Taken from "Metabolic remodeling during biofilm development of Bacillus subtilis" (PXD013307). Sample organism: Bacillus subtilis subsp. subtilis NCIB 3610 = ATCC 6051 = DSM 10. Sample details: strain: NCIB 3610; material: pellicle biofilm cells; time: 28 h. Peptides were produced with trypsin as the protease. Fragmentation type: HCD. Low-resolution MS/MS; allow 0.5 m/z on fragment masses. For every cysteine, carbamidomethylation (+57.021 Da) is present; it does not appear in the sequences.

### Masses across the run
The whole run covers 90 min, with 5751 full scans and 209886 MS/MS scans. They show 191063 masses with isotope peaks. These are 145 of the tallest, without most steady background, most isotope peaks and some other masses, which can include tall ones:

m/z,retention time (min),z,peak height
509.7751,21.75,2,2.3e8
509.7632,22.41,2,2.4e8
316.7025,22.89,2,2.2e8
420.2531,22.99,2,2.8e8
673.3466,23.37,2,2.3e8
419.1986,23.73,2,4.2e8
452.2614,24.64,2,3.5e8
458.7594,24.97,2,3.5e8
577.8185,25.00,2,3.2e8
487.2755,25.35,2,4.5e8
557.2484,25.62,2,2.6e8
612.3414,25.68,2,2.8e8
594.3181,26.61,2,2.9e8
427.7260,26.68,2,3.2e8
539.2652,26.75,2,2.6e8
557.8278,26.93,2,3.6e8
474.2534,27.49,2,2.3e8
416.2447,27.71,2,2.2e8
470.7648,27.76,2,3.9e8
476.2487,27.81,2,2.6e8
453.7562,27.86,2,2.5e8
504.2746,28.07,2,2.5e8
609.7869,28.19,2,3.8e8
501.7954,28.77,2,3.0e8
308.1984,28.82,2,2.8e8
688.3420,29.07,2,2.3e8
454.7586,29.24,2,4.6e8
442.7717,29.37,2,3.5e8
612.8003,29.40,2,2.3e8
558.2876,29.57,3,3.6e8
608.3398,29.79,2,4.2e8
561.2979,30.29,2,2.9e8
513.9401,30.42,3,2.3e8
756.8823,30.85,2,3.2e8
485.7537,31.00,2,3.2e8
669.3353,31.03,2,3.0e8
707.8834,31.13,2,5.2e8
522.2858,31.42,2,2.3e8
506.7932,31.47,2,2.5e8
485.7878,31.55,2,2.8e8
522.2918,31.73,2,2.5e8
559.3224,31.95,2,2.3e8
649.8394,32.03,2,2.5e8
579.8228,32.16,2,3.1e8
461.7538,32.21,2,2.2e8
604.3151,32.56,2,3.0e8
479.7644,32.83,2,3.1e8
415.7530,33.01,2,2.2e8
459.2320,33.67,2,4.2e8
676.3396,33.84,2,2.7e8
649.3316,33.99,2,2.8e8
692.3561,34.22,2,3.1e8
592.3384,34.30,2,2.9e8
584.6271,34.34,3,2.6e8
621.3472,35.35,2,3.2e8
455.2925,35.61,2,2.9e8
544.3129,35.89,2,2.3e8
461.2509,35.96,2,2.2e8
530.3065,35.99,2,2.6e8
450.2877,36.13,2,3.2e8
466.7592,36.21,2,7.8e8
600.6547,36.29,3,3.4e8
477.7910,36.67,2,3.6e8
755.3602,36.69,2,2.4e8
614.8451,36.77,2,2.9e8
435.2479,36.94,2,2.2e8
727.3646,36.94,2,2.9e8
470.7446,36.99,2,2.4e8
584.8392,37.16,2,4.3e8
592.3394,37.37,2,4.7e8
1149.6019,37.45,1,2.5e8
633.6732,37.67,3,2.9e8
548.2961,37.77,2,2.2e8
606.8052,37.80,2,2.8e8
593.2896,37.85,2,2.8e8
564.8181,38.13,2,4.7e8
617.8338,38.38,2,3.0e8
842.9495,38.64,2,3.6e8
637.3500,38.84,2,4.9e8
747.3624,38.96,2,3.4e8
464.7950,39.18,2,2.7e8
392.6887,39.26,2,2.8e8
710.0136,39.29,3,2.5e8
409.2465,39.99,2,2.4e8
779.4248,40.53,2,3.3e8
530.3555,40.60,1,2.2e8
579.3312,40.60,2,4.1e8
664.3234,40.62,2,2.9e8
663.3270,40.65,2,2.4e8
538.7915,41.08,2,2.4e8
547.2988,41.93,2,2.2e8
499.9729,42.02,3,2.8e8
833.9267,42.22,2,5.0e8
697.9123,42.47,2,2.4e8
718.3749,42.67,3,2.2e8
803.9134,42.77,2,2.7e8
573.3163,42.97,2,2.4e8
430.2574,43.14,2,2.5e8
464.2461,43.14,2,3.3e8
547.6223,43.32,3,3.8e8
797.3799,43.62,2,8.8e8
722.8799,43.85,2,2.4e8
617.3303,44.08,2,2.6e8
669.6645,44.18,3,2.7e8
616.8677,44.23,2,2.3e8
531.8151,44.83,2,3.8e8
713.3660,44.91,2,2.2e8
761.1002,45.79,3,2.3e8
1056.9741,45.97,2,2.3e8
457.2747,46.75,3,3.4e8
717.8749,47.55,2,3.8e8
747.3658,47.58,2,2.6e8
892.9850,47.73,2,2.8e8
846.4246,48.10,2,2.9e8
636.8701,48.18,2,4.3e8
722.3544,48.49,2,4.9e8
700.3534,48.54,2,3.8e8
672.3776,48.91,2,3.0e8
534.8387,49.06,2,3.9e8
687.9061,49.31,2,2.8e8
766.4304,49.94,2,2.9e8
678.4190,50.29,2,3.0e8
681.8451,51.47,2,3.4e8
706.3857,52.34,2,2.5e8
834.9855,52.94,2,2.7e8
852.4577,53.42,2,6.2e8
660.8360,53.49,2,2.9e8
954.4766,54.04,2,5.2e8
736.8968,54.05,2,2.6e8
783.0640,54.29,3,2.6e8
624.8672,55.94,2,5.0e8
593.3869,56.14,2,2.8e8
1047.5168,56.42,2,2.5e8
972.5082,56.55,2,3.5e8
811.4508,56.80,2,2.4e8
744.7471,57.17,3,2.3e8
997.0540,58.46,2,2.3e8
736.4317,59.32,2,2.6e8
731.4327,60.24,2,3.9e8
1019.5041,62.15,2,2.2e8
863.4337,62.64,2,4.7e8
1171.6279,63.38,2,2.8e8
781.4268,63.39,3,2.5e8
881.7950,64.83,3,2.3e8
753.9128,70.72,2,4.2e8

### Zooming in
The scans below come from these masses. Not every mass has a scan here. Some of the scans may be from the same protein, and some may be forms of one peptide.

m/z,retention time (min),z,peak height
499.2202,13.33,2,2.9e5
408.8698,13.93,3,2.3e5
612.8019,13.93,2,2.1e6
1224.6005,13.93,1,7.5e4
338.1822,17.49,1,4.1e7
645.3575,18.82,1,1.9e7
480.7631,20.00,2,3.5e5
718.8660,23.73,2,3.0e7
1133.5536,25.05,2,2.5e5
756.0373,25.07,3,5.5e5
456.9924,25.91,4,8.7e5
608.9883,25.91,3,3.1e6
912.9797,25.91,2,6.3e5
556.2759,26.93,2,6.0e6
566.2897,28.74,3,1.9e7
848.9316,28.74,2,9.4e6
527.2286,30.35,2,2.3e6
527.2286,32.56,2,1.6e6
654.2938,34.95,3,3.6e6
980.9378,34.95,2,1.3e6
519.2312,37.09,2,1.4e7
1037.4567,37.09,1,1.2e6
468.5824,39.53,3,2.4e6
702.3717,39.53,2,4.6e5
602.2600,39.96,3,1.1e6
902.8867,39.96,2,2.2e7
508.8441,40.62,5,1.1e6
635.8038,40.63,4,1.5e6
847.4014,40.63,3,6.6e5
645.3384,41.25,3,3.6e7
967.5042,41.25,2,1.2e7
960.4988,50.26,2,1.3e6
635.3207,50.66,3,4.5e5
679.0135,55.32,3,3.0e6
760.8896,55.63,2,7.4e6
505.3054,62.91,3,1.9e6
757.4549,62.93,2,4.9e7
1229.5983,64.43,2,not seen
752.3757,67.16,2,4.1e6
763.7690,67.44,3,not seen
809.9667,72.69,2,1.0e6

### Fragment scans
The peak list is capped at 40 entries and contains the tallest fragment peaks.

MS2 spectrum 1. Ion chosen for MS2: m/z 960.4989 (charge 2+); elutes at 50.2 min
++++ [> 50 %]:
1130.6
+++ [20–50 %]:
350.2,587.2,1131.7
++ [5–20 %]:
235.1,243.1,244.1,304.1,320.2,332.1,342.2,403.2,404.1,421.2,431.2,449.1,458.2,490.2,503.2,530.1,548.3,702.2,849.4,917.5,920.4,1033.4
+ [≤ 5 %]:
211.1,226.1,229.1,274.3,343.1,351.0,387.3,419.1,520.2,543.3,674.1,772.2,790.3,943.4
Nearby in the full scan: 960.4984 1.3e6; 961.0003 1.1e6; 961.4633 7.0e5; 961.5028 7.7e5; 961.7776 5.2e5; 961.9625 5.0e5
ID: EGYVVNQPIAFDEAIVR
Confidence: very high, 99%
Protein: SPbeta prophage-derived uncharacterized protein YorC (yorC, O31910)
Interpreted peaks:
* 274.3 = y2
* 387.3 = y3
* 458.2 = y4
* 587.2 = y5
* 702.2 = y6
* 849.4 = y7
* 920.4 = y8
* 1033.4 = y9
* 1130.6 = y10
* 350.2 = b3
* 449.1 = b4
* 548.3 = b5
* 790.3 = b7
* 332.1 = b3-H2O
* 431.2 = b4-H2O
* 530.1 = b5-H2O
* 772.2 = b7-H2O
* 421.2 = a4
* 520.2 = a5
* 351.0 = b3 isotope
* 1131.7 = y10 isotope

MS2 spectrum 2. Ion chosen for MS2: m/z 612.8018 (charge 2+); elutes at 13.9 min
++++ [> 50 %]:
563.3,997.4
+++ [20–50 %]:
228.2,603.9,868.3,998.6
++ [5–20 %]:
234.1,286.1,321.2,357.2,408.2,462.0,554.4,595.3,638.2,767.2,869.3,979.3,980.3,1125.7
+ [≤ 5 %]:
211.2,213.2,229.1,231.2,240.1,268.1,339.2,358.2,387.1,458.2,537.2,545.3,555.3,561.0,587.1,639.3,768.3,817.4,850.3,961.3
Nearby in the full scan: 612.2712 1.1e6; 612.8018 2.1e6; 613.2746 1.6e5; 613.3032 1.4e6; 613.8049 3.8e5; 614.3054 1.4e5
ID: VKETETESSSK
Confidence: very high, 99%
Protein: Uncharacterized protein YerC (yerC, Q7BVT7)
Interpreted peaks:
* 234.1 = y2
* 321.2 = y3
* 408.2 = y4
* 537.2 = y5
* 638.2 = y6
* 767.2 = y7
* 868.3 = y8
* 997.4 = y9
* 1125.7 = y10
* 563.3 = y10++
* 228.2 = b2
* 357.2 = b3
* 458.2 = b4
* 587.1 = b5
* 817.4 = b7
* 850.3 = y8-H2O
* 979.3 = y9-H2O
* 554.4 = y10-H2O++
* 211.2 = b2-NH3
* 339.2 = b3-H2O
* 603.9 = precursor-H2O++
* 358.2 = b3 isotope
* 639.3 = y6 isotope
* 768.3 = y7 isotope
* 869.3 = y8 isotope
* 998.6 = y9 isotope

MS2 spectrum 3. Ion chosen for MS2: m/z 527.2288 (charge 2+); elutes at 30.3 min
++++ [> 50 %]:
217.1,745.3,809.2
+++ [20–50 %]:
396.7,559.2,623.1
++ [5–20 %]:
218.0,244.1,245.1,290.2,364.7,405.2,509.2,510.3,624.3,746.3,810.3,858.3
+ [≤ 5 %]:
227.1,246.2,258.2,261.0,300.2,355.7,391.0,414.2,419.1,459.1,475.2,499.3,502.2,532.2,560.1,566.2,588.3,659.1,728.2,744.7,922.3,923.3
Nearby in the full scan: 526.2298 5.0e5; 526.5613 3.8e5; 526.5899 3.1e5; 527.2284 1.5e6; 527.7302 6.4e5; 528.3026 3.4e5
ID: MIWGM[Oxidation]EDR
Confidence: very high, 99%
Protein: AB hydrolase superfamily protein YfhM (yfhM, O31581)
Interpreted peaks:
* 290.2 = y2
* 419.1 = y3
* 566.2 = y4
* 623.1 = y5
* 809.2 = y6
* 405.2 = y6++
* 922.3 = y7
* 245.1 = b2
* 227.1 = b2-H2O
* 217.1 = a2
* 624.3 = y5 isotope
* 810.3 = y6 isotope

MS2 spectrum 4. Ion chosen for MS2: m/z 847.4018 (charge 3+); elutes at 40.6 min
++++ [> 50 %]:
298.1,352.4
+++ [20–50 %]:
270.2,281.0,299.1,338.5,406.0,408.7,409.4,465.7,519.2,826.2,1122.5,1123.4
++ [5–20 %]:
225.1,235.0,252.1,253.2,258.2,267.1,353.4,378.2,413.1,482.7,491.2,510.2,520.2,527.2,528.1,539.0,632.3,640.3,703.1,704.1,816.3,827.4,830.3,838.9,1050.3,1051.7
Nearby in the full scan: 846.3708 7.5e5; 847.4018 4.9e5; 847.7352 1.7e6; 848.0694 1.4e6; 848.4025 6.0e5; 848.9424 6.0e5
ID: HCPNGHLIFVDEASHWINHEK
Confidence: very high, 99%
Protein: AB hydrolase superfamily protein YfhM (yfhM, O31581)
Interpreted peaks:
* 413.1 = y3
* 527.2 = y4
* 640.3 = y5
* 826.2 = y6
* 1050.3 = y8
* 1122.5 = y19++
* 298.1 = b2
* 703.1 = b6
* 352.4 = b6++
* 816.3 = b7
* 408.7 = b7++
* 465.7 = b8++
* 539.0 = b9++
* 510.2 = y4-NH3
* 491.2 = b4-H2O

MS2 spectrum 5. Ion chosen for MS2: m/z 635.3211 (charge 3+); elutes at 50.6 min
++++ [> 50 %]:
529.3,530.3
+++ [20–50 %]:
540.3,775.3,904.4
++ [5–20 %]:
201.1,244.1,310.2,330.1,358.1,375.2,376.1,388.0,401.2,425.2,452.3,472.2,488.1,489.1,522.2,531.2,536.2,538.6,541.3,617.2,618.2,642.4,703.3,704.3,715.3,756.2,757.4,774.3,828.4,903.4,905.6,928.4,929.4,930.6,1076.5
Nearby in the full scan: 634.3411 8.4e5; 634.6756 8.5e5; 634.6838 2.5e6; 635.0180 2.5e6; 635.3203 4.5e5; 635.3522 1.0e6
ID: DKNEQYANILYELYK
Confidence: moderate, 65%
Not ruled out: DKNEQYANIIYELYK - very low, 25%
The sequence fits with Ile and with Leu.
Protein: SPbeta prophage-derived uncharacterized protein YorC (yorC, O31910)
Interpreted peaks (best match):
* 310.2 = y2
* 715.3 = y5
* 828.4 = y6
* 774.3 = y12++
* 244.1 = b2
* 358.1 = b3
* 425.2 = b7++
* 1076.5 = b9
* 330.1 = a3

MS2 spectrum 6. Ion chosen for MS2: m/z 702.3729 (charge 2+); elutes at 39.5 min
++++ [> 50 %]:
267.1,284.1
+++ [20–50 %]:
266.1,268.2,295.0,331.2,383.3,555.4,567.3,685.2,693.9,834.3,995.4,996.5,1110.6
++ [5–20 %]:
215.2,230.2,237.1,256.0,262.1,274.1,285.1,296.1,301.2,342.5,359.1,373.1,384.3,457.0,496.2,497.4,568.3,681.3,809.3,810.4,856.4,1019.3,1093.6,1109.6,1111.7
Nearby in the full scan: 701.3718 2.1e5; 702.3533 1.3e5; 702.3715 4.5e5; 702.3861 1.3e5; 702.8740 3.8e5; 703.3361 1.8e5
ID: FFNGEELAIVHK
Confidence: very high, 99%
Protein: SPbeta prophage-derived uncharacterized protein YorC (yorC, O31910)
Interpreted peaks:
* 284.1 = y2
* 383.3 = y3
* 496.2 = y4
* 567.3 = y5
* 809.3 = y7
* 995.4 = y9
* 1109.6 = y10
* 555.4 = y10++
* 295.0 = b2
* 266.1 = y2-H2O
* 267.1 = a2

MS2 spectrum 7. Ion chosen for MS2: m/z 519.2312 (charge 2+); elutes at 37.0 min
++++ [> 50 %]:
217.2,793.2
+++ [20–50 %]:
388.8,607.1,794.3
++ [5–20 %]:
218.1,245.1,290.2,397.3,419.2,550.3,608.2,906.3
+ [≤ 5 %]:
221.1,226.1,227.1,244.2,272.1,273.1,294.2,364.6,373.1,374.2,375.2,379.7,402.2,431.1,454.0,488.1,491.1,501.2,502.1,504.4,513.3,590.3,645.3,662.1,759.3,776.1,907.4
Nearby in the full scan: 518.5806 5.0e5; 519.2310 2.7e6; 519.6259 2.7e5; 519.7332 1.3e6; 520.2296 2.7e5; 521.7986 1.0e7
Relative to scan 3, the neutral mass is about 16.00 Da lighter. The peaks in common include scan 3's b2, y2 and y3. Moved by the same mass, divided by the ion's charge: that scan's y4 to 550.3, y5 to 607.1, y6 to 793.2, y6++ to 397.3, y7 to 906.3.
ID: MIWGMEDR
Confidence: very high, 99%
Protein: AB hydrolase superfamily protein YfhM (yfhM, O31581)
Interpreted peaks:
* 290.2 = y2
* 419.2 = y3
* 550.3 = y4
* 607.1 = y5
* 793.2 = y6
* 397.3 = y6++
* 906.3 = y7
* 245.1 = b2
* 431.1 = b3
* 488.1 = b4
* 272.1 = y2-H2O
* 273.1 = y2-NH3
* 590.3 = y5-NH3
* 227.1 = b2-H2O
* 217.2 = a2
* 608.2 = y5 isotope
* 794.3 = y6 isotope
* 907.4 = y7 isotope

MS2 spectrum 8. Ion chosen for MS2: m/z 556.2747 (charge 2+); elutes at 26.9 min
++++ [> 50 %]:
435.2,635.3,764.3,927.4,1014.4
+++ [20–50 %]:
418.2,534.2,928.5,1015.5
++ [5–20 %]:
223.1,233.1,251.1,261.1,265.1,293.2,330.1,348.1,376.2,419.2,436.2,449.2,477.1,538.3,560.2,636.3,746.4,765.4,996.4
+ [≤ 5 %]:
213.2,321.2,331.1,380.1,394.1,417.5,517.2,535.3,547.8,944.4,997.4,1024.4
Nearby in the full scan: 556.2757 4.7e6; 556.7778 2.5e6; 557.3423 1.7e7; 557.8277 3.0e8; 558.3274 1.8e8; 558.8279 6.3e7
ID: PSYETVPYR
Confidence: very high, 99%
Protein: AB hydrolase superfamily protein YfhM (yfhM, O31581)
Interpreted peaks:
* 435.2 = y3
* 534.2 = y4
* 635.3 = y5
* 764.3 = y6
* 927.4 = y7
* 1014.4 = y8
* 348.1 = b3
* 477.1 = b4
* 321.2 = y2-NH3
* 418.2 = y3-NH3
* 517.2 = y4-NH3
* 996.4 = y8-H2O
* 330.1 = b3-H2O
* 560.2 = b5-H2O
* 449.2 = a4
* 746.4 = y6-H2O or a7
* 419.2 = y3-NH3 isotope
* 436.2 = y3 isotope
* 535.3 = y4 isotope
* 636.3 = y5 isotope
* 765.4 = y6 isotope
* 928.5 = y7 isotope
* 1015.5 = y8 isotope

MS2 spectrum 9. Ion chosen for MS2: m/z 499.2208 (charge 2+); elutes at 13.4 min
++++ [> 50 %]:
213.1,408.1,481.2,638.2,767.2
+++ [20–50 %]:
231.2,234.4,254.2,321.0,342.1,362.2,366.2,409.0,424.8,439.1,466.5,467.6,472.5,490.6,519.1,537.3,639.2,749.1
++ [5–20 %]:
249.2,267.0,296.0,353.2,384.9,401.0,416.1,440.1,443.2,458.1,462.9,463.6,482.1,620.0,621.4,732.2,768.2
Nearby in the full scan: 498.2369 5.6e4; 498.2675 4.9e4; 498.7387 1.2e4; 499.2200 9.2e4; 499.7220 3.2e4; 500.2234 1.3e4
Relative to scan 2, this peptide measures about 227.16 Da lighter. Shared peaks include that scan's y3, y4, y5, y6 and y7. Shifted by that mass: scan 2's b4 to 231.2 (b2 here).
ID: ETETESSSK
Confidence: very high, 99%
Protein: Uncharacterized protein YerC (yerC, Q7BVT7)
Interpreted peaks:
* 321.0 = y3
* 408.1 = y4
* 537.3 = y5
* 638.2 = y6
* 767.2 = y7
* 231.2 = b2
* 519.1 = y5-H2O
* 213.1 = b2-H2O
* 342.1 = b3-H2O
* 443.2 = b4-H2O
* 490.6 = precursor-H2O++
* 409.0 = y4 isotope
* 639.2 = y6 isotope
* 768.2 = y7 isotope

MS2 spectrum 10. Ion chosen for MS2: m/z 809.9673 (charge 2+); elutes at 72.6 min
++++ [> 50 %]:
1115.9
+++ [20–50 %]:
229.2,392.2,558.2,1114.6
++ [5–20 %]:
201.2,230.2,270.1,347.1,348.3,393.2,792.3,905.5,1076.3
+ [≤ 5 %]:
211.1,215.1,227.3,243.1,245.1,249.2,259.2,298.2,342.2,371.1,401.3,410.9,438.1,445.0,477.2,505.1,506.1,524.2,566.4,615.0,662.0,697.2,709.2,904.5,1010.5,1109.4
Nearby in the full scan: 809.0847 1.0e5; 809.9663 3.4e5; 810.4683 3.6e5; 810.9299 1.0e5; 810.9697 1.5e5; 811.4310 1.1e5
ID: DLYIPLINFELLR
Confidence: high, 90%
Protein: SPbeta prophage-derived uncharacterized protein YorC (yorC, O31910)
Interpreted peaks:
* 401.3 = y3
* 904.5 = y7
* 1114.6 = y9
* 558.2 = y9++
* 229.2 = b2
* 392.2 = b3
* 270.1 = y2-H2O
* 211.1 = b2-H2O
* 201.2 = a2
* 477.2 = a4

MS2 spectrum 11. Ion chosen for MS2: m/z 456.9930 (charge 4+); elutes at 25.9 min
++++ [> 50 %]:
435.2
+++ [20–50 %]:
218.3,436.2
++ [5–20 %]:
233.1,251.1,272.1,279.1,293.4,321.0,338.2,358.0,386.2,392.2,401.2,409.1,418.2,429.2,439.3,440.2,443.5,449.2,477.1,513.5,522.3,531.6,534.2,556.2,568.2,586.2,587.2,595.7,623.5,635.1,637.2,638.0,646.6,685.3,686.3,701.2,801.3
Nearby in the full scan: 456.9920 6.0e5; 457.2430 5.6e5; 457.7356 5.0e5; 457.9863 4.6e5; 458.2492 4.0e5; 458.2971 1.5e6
ID: KGSLAEKPSYETVPYR
Confidence: very high, 99%
Protein: AB hydrolase superfamily protein YfhM (yfhM, O31581)
Interpreted peaks:
* 338.2 = y2
* 435.2 = y3
* 218.3 = y3++
* 534.2 = y4
* 556.2 = y9++
* 685.3 = y11++
* 386.2 = b4
* 586.2 = b6
* 531.6 = b10++
* 595.7 = b11++
* 646.6 = b12++
* 418.2 = y3-NH3
* 439.3 = b5-H2O
* 568.2 = b6-H2O
* 637.2 = b12-H2O++
* 436.2 = y3 isotope
* 587.2 = b6 isotope

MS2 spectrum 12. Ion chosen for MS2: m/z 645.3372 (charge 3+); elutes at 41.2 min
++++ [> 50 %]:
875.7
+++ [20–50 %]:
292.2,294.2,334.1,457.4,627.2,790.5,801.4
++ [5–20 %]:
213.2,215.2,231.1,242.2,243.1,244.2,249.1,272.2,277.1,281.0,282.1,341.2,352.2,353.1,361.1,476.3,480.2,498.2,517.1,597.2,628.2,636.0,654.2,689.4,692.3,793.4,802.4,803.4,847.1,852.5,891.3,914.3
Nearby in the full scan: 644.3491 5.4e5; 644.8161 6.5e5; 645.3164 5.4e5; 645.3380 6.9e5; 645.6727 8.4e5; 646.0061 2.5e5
ID: AIGLSDRPALFTSEDVSR
Confidence: very high, 99%
Protein: AB hydrolase superfamily protein YfhM (yfhM, O31581)
Interpreted peaks:
* 361.1 = y3
* 476.3 = y4
* 692.3 = y6
* 793.4 = y7
* 689.4 = y12++
* 790.5 = y14++
* 847.1 = y15++
* 875.7 = y16++
* 242.2 = b3
* 244.2 = y2-H2O
* 498.2 = b10++ or y13+++

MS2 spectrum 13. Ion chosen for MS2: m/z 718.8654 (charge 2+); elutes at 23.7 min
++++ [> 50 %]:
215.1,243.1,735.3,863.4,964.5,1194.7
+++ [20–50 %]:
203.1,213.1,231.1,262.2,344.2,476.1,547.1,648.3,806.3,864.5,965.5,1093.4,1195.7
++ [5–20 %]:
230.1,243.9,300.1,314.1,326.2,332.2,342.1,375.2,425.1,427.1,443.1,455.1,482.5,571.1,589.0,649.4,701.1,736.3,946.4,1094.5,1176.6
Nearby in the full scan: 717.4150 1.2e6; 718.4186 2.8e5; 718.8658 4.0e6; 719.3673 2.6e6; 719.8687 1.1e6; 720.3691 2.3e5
ID: IETETGASTATISR
Confidence: very high, 99%
Protein: Uncharacterized protein YerC (yerC, Q7BVT7)
Interpreted peaks:
* 262.2 = y2
* 375.2 = y3
* 476.1 = y4
* 648.3 = y6
* 735.3 = y7
* 806.3 = y8
* 863.4 = y9
* 964.5 = y10
* 1093.4 = y11
* 1194.7 = y12
* 243.1 = b2
* 344.2 = b3
* 946.4 = y10-H2O
* 1176.6 = y12-H2O
* 326.2 = b3-H2O
* 455.1 = b4-H2O
* 215.1 = a2
* 547.1 = y11++ or y5
* 649.4 = y6 isotope
* 736.3 = y7 isotope
* 864.5 = y9 isotope
* 965.5 = y10 isotope
* 1094.5 = y11 isotope
* 1195.7 = y12 isotope

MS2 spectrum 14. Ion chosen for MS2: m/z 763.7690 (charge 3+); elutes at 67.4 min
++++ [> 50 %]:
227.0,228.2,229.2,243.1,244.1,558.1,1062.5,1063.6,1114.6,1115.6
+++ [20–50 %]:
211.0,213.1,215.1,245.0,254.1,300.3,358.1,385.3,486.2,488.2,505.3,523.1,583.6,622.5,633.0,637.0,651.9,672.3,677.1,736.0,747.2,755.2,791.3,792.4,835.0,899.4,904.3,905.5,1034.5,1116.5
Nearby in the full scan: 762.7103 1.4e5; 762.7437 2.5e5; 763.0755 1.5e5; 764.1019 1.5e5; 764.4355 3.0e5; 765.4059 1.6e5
Compared with scan 10, this peptide measures about 670.37 Da heavier. Recurring here: that scan's y7, y9 and y9++. Shifted by that mass: that scan's b2 to 899.4 (b8 here), b3 to 1062.5 (b9 here).
ID: LNLSDKDLYIPLINFELLR
Confidence: high, 90%
Protein: SPbeta prophage-derived uncharacterized protein YorC (yorC, O31910)
Interpreted peaks:
* 677.1 = y5
* 791.3 = y6
* 904.3 = y7
* 1114.6 = y9
* 558.1 = y9++
* 228.2 = b2
* 899.4 = b8
* 1062.5 = b9
* 637.0 = b11++

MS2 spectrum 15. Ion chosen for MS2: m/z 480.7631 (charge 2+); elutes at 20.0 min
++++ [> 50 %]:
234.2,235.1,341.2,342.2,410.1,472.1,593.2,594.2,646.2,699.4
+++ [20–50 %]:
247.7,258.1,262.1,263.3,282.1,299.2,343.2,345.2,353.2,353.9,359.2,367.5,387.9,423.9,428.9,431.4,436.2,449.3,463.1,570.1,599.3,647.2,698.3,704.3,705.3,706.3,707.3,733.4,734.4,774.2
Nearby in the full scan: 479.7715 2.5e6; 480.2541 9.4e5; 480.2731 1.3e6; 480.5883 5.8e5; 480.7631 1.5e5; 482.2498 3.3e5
ID: no reliable match

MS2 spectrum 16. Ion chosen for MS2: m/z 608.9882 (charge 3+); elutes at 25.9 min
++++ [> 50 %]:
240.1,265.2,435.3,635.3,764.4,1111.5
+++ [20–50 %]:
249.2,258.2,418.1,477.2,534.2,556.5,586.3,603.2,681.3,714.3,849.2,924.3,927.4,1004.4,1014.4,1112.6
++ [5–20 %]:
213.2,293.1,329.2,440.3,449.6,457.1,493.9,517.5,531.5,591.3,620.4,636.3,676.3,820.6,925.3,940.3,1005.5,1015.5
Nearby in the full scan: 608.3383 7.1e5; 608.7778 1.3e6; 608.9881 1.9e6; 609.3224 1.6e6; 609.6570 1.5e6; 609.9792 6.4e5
Same neutral mass as scan 11, in a different charge state and at about the same time. Recurring here: scan 11's b6, b10++, y3, y4 and y9++.
ID: KGSLAEKPSYETVPYR
Confidence: very high, 99%
Protein: AB hydrolase superfamily protein YfhM (yfhM, O31581)
Interpreted peaks:
* 435.3 = y3
* 534.2 = y4
* 635.3 = y5
* 764.4 = y6
* 927.4 = y7
* 1014.4 = y8
* 1111.5 = y9
* 556.5 = y9++
* 620.4 = y10++
* 820.6 = y14++
* 849.2 = y15++
* 586.3 = b6
* 714.3 = b7
* 449.6 = b9++
* 531.5 = b10++
* 418.1 = y3-NH3
* 440.3 = b5-NH3
* 457.1 = b5 or y11+++
* 676.3 = y11-NH3++ or y11-H2O++
* 603.2 = precursor-H2O+++
* 636.3 = y5 isotope
* 1015.5 = y8 isotope
* 1112.6 = y9 isotope

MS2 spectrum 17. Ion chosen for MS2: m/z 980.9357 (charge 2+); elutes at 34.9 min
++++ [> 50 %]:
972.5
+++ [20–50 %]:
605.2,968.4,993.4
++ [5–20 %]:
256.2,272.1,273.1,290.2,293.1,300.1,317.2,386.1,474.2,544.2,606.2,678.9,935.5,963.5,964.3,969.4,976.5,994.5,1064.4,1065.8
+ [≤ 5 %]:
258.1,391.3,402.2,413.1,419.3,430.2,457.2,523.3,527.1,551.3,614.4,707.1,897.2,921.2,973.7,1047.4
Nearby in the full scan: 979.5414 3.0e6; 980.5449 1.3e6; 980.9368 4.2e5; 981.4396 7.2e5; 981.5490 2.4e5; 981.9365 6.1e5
ID: RCLNYGNDAYEMALDR
Confidence: very high, 99%
Protein: Uncharacterized protein YerC (yerC, Q7BVT7)
Interpreted peaks:
* 290.2 = y2
* 474.2 = y4
* 605.2 = y5
* 897.2 = y7
* 968.4 = y8
* 317.2 = b2
* 430.2 = b3
* 544.2 = b4
* 993.4 = b8
* 1064.4 = b9
* 678.9 = b11++
* 272.1 = y2-H2O
* 273.1 = y2-NH3
* 386.1 = y3-NH3
* 457.2 = y4-NH3
* 300.1 = b2-NH3
* 413.1 = b3-NH3
* 527.1 = b4-NH3
* 1047.4 = b9-NH3
* 402.2 = a3
* 606.2 = y5 isotope
* 969.4 = y8 isotope
* 994.5 = b8 isotope

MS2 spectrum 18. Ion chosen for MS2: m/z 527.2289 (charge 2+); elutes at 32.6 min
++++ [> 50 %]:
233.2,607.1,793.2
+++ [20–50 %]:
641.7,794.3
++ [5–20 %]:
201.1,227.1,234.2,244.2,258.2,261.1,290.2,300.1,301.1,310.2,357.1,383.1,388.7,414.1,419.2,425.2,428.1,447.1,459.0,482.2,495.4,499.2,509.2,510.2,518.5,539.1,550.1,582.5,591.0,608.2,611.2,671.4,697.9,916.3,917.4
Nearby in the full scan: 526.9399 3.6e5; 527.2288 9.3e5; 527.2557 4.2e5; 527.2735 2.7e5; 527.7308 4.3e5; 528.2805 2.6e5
Against scan 7, this peptide measures about 16.00 Da heavier. Recurring here: scan 7's y2, y4, y5 and y6. Shifted by that mass: that scan's b2 to 261.1, b3 to 447.1.
ID: M[Oxidation]IWGMEDR
Confidence: very high, 99%
Protein: AB hydrolase superfamily protein YfhM (yfhM, O31581)
Interpreted peaks:
* 290.2 = y2
* 550.1 = y4
* 607.1 = y5
* 793.2 = y6
* 261.1 = b2
* 447.1 = b3
* 233.2 = a2
* 518.5 = precursor-H2O++
* 608.2 = y5 isotope
* 794.3 = y6 isotope

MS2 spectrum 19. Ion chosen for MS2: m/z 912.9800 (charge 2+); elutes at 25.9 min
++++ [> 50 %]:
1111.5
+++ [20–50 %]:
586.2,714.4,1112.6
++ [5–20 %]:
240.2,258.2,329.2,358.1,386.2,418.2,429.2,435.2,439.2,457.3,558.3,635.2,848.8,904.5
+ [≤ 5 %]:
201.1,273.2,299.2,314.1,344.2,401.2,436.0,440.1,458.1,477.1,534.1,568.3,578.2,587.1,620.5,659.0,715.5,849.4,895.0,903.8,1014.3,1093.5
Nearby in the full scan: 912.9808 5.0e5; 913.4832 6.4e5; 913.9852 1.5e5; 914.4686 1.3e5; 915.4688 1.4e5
Same neutral mass as scan 11, in a different charge state and at about the same time. Recurring here: that scan's b4, b6, y3 and y4.
ID: KGSLAEKPSYETVPYR
Confidence: very high, 99%
Protein: AB hydrolase superfamily protein YfhM (yfhM, O31581)
Interpreted peaks:
* 435.2 = y3
* 534.1 = y4
* 635.2 = y5
* 1014.3 = y8
* 1111.5 = y9
* 620.5 = y10++
* 273.2 = b3
* 386.2 = b4
* 457.3 = b5
* 586.2 = b6
* 714.4 = b7
* 418.2 = y3-NH3
* 1093.5 = y9-H2O
* 439.2 = b5-H2O
* 568.3 = b6-H2O
* 358.1 = a4
* 429.2 = a5
* 558.3 = a6
* 436.0 = y3 isotope
* 458.1 = b5 isotope
* 587.1 = b6 isotope
* 715.5 = b7 isotope
* 1112.6 = y9 isotope

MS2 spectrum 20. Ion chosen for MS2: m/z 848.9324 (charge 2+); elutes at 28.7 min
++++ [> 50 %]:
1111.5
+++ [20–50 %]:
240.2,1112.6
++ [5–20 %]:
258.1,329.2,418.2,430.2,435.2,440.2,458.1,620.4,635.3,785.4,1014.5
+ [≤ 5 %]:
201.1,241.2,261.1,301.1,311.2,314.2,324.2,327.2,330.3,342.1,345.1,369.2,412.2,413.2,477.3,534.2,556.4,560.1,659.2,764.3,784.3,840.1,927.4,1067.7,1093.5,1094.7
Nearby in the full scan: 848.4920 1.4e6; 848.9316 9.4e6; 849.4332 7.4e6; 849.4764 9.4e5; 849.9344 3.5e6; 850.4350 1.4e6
Against scan 16, the neutral mass is about 128.09 Da lighter. Recurring here: scan 16's y4, y5, y6, y7, y8, y9, y9++ and y10++. Moved by the same mass: scan 16's b6 to 458.1 (b5 here).
ID: GSLAEKPSYETVPYR
Confidence: very high, 99%
Protein: AB hydrolase superfamily protein YfhM (yfhM, O31581)
Interpreted peaks:
* 435.2 = y3
* 534.2 = y4
* 635.3 = y5
* 764.3 = y6
* 927.4 = y7
* 1014.5 = y8
* 1111.5 = y9
* 556.4 = y9++
* 620.4 = y10++
* 258.1 = b3
* 329.2 = b4
* 458.1 = b5
* 418.2 = y3-NH3
* 1093.5 = y9-H2O
* 240.2 = b3-H2O
* 311.2 = b4-H2O
* 440.2 = b5-H2O
* 301.1 = a4
* 430.2 = a5
* 1112.6 = y9 isotope

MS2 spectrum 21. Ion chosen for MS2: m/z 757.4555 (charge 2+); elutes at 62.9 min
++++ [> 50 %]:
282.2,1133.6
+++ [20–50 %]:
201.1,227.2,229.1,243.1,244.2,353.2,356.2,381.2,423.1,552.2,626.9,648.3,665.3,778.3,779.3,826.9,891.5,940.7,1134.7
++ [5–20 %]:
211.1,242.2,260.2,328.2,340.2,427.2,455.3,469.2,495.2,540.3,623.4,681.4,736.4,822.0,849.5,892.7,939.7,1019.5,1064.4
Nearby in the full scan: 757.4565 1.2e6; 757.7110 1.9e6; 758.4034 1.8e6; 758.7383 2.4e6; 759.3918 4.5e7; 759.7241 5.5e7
ID: PAIVNQLILEYLK
Confidence: very high, 99%
Protein: AB hydrolase superfamily protein YfhM (yfhM, O31581)
Interpreted peaks:
* 260.2 = y2
* 423.1 = y3
* 552.2 = y4
* 665.3 = y5
* 778.3 = y6
* 891.5 = y7
* 1019.5 = y8
* 1133.6 = y9
* 282.2 = b3
* 381.2 = b4
* 495.2 = b5
* 623.4 = b6
* 736.4 = b7
* 849.5 = b8
* 242.2 = y2-H2O
* 243.1 = y2-NH3
* 648.3 = y5-NH3
* 353.2 = a4
* 1134.7 = y9 isotope

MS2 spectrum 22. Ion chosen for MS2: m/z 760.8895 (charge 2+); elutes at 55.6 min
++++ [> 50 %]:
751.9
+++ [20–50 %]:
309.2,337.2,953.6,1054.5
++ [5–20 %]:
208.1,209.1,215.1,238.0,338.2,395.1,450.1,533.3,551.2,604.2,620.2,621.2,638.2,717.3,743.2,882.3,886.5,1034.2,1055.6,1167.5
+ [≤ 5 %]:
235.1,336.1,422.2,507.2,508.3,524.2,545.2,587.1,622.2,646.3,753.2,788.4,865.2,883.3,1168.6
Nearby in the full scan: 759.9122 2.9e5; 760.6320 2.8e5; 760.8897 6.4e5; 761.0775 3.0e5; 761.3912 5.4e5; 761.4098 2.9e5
ID: QPGALTAMLNWYR
Confidence: very high, 99%
Protein: AB hydrolase superfamily protein YfhM (yfhM, O31581)
Interpreted peaks:
* 524.2 = y3
* 638.2 = y4
* 882.3 = y6
* 953.6 = y7
* 1054.5 = y8
* 1167.5 = y9
* 507.2 = y3-NH3
* 208.1 = b2-H2O
* 336.1 = b4-H2O
* 337.2 = b4-NH3
* 450.1 = b5-NH3
* 551.2 = b6-NH3
* 753.2 = b8-NH3
* 751.9 = precursor-H2O++
* 1055.6 = y8 isotope
* 1168.6 = y9 isotope

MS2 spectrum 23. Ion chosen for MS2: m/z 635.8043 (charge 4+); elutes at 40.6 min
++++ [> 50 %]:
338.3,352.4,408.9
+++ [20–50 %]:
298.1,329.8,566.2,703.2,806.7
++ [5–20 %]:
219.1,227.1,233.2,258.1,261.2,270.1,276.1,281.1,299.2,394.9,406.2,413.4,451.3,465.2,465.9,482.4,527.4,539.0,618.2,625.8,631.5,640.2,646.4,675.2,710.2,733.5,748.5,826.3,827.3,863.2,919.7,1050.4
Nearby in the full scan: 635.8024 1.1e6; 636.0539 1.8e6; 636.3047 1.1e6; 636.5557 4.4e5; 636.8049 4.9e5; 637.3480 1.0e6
Same neutral mass as scan 4, at another charge and at about the same time. Recurring here: scan 4's b6++, b7++, b9++, y3, y4, y5, y6 and y8.
ID: HCPNGHLIFVDEASHWINHEK
Confidence: very high, 99%
Protein: AB hydrolase superfamily protein YfhM (yfhM, O31581)
Interpreted peaks:
* 276.1 = y2
* 413.4 = y3
* 527.4 = y4
* 640.2 = y5
* 826.3 = y6
* 482.4 = y7++
* 1050.4 = y8
* 625.8 = y10++
* 806.7 = y13++
* 863.2 = y14++
* 919.7 = y15++
* 748.5 = y19+++
* 298.1 = b2
* 566.2 = b5
* 703.2 = b6
* 352.4 = b6++
* 408.9 = b7++
* 465.2 = b8++
* 539.0 = b9++
* 258.1 = y2-H2O
* 270.1 = a2
* 631.5 = precursor-H2O++++
* 827.3 = y6 isotope

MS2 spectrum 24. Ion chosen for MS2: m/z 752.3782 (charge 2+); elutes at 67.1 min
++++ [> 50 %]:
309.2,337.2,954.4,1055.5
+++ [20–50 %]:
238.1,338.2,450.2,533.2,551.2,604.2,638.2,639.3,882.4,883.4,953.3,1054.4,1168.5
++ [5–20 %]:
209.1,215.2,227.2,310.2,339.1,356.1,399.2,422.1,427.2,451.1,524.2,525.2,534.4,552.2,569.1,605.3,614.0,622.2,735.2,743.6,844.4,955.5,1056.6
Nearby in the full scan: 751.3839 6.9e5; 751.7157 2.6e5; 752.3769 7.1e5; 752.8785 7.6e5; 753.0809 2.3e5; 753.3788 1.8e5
Relative to scan 22, this peptide measures about 17.02 Da lighter. Recurring here: scan 22's y3, y4, y6, y7 and y8.
ID: [Gln->pyro-Glu]-QPGALTAMLNWYR
Confidence: very high, 99%
Protein: AB hydrolase superfamily protein YfhM (yfhM, O31581)
Interpreted peaks:
* 338.2 = y2
* 524.2 = y3
* 638.2 = y4
* 882.4 = y6
* 953.3 = y7
* 1054.4 = y8
* 209.1 = b2
* 337.2 = b4
* 450.2 = b5
* 551.2 = b6
* 622.2 = b7
* 533.2 = b6-H2O
* 604.2 = b7-H2O
* 238.1 = a3
* 309.2 = a4
* 422.1 = a5
* 743.6 = precursor-H2O++

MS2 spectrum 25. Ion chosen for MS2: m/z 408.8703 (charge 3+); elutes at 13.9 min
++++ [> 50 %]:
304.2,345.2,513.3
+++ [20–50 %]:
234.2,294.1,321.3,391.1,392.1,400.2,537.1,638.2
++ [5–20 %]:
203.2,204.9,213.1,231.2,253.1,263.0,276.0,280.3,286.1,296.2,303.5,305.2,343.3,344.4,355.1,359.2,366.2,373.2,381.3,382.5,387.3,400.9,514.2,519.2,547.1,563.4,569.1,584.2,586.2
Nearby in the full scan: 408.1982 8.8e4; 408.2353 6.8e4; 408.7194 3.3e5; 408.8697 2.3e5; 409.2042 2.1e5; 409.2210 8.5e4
The same neutral mass as scan 2, at another charge and at about the same time. The peaks in common include scan 2's y2, y3, y5, y6 and y10++.
ID: VKETETESSSK
Confidence: very high, 99%
Protein: Uncharacterized protein YerC (yerC, Q7BVT7)
Interpreted peaks:
* 234.2 = y2
* 321.3 = y3
* 537.1 = y5
* 638.2 = y6
* 563.4 = y10++
* 294.1 = b5++
* 345.2 = b6++
* 400.2 = b7-H2O++

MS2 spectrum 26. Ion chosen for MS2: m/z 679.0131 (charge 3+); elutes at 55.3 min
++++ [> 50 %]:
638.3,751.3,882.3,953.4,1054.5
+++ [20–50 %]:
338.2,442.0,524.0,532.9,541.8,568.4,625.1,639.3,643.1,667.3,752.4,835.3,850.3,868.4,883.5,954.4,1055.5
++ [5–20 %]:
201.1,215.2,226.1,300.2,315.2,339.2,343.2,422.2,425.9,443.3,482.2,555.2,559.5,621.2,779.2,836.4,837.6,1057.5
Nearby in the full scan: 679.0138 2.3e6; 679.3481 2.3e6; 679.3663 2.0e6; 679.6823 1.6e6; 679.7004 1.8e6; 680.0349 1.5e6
Relative to scan 22, the neutral mass is about 514.25 Da heavier. The peaks in common include scan 22's y3, y4, y6, y7 and y8.
ID: EAWKQPGALTAMLNWYR
Confidence: very high, 99%
Protein: AB hydrolase superfamily protein YfhM (yfhM, O31581)
Interpreted peaks:
* 338.2 = y2
* 524.0 = y3
* 638.3 = y4
* 751.3 = y5
* 882.3 = y6
* 953.4 = y7
* 1054.5 = y8
* 201.1 = b2
* 868.4 = b8
* 541.8 = b10++
* 621.2 = y4-NH3
* 625.1 = b5-H2O
* 779.2 = b7-H2O
* 850.3 = b8-H2O
* 425.9 = b8-H2O++
* 482.2 = b9-H2O++
* 532.9 = b10-H2O++
* 568.4 = b11-H2O++
* 639.3 = y4 isotope
* 752.4 = y5 isotope
* 883.5 = y6 isotope
* 954.4 = y7 isotope
* 1055.5 = y8 isotope

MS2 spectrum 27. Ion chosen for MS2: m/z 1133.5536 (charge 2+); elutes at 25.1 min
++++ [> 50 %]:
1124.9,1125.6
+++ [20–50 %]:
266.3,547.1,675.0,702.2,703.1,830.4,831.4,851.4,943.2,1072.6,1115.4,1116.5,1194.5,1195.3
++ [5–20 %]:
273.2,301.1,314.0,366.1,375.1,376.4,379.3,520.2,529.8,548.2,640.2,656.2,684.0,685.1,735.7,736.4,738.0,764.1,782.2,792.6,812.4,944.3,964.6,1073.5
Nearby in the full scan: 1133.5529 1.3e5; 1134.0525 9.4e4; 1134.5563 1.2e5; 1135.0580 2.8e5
Compared with scan 13, this peptide measures about 829.38 Da heavier. Recurring here: scan 13's y3, y10 and y12. Moved by the same mass: scan 13's b2 to 1072.6 (b9 here).
ID: EGNTYHKIETETGASTATISR
Confidence: very high, 99%
Protein: Uncharacterized protein YerC (yerC, Q7BVT7)
Interpreted peaks:
* 375.1 = y3
* 964.6 = y10
* 1194.5 = y12
* 851.4 = y16++
* 301.1 = b3
* 702.2 = b6
* 830.4 = b7
* 943.2 = b8
* 1072.6 = b9
* 685.1 = b6-NH3
* 812.4 = b7-H2O
* 273.2 = a3
* 547.1 = b5-H2O or y5
* 1124.9 = precursor-H2O++
* 944.3 = b8 isotope
* 1073.5 = b9 isotope

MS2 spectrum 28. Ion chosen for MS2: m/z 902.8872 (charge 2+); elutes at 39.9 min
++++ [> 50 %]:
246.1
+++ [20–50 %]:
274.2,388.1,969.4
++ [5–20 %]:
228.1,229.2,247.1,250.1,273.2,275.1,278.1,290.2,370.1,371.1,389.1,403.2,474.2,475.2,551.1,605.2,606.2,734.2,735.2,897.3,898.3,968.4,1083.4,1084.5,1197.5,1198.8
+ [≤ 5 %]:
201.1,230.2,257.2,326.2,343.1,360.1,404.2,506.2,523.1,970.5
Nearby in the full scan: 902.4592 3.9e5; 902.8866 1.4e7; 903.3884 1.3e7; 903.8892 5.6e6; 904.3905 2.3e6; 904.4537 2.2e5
Compared with scan 17, the neutral mass is about 156.10 Da lighter. Shared peaks include scan 17's y2, y4, y5, y7 and y8. Shifted by that mass: that scan's b3 to 274.2 (b2 here), b4 to 388.1 (b3 here).
ID: CLNYGNDAYEMALDR
Confidence: very high, 99%
Protein: Uncharacterized protein YerC (yerC, Q7BVT7)
Interpreted peaks:
* 290.2 = y2
* 403.2 = y3
* 474.2 = y4
* 605.2 = y5
* 734.2 = y6
* 897.3 = y7
* 968.4 = y8
* 1083.4 = y9
* 1197.5 = y10
* 274.2 = b2
* 388.1 = b3
* 551.1 = b4
* 370.1 = b3-H2O
* 371.1 = b3-NH3
* 246.1 = a2
* 360.1 = a3
* 523.1 = a4
* 389.1 = b3 isotope
* 606.2 = y5 isotope
* 735.2 = y6 isotope

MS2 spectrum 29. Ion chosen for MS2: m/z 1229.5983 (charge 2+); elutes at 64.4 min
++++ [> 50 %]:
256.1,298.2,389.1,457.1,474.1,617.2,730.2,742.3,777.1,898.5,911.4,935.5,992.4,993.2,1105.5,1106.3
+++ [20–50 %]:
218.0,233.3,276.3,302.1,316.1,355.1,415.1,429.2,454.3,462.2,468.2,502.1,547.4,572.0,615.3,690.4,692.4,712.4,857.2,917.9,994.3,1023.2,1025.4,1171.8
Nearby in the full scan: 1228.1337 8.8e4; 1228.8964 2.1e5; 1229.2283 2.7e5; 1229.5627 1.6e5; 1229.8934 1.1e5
ID: no confident match

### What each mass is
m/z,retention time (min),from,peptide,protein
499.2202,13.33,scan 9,ETETESSSK,yerC
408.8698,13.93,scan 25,VKETETESSSK,yerC
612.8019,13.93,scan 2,VKETETESSSK,yerC
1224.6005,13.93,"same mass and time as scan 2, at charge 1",VKETETESSSK,yerC
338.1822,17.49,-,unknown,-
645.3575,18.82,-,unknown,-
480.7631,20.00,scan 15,unknown,-
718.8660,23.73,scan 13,IETETGASTATISR,yerC
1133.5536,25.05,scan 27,EGNTYHKIETETGASTATISR,yerC
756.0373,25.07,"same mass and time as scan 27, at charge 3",EGNTYHKIETETGASTATISR,yerC
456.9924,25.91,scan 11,KGSLAEKPSYETVPYR,yfhM
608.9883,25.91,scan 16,KGSLAEKPSYETVPYR,yfhM
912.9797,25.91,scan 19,KGSLAEKPSYETVPYR,yfhM
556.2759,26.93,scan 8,PSYETVPYR,yfhM
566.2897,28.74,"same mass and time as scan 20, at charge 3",GSLAEKPSYETVPYR,yfhM
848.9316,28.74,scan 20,GSLAEKPSYETVPYR,yfhM
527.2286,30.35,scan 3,MIWGM[Oxidation]EDR,yfhM
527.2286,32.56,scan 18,M[Oxidation]IWGMEDR,yfhM
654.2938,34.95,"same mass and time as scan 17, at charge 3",RCLNYGNDAYEMALDR,yerC
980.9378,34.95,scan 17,RCLNYGNDAYEMALDR,yerC
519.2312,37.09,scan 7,MIWGMEDR,yfhM
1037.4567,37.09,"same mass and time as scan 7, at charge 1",MIWGMEDR,yfhM
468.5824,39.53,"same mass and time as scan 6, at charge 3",FFNGEELAIVHK,yorC
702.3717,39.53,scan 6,FFNGEELAIVHK,yorC
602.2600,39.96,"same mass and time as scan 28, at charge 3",CLNYGNDAYEMALDR,yerC
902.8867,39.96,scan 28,CLNYGNDAYEMALDR,yerC
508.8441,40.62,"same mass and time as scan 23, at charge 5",HCPNGHLIFVDEASHWINHEK,yfhM
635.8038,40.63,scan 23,HCPNGHLIFVDEASHWINHEK,yfhM
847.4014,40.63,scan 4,HCPNGHLIFVDEASHWINHEK,yfhM
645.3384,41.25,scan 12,AIGLSDRPALFTSEDVSR,yfhM
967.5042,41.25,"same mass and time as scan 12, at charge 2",AIGLSDRPALFTSEDVSR,yfhM
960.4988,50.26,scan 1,EGYVVNQPIAFDEAIVR,yorC
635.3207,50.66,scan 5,DKNEQYANILYELYK (I or L uncertain),yorC
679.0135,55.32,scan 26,EAWKQPGALTAMLNWYR,yfhM
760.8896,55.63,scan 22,QPGALTAMLNWYR,yfhM
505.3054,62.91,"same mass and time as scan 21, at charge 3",PAIVNQLILEYLK,yfhM
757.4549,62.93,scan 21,PAIVNQLILEYLK,yfhM
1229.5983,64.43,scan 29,unknown,-
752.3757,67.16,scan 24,[Gln->pyro-Glu]-QPGALTAMLNWYR,yfhM
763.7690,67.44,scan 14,LNLSDKDLYIPLINFELLR,yorC
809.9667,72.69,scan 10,DLYIPLINFELLR,yorC

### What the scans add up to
- Scans 1, 5, 6, 10 and 14: 5 peptides of SPbeta prophage-derived uncharacterized protein YorC (yorC, O31910). These scans cover residues 20-53 and 65-93 of its 126 residues.
- Scans 2, 9, 13, 17, 25, 27 and 28: 6 peptides of Uncharacterized protein YerC (yerC, Q7BVT7). These scans cover residues 55-75 and 78-104 of its 104 residues.
- Scans 3, 4, 7, 8, 11, 12, 16, 18, 19, 20, 21, 22, 23, 24 and 26: 9 peptides of AB hydrolase superfamily protein YfhM (yfhM, O31581). These scans cover residues 175-192, 195-211, 215-238 and 251-284 of its 286 residues.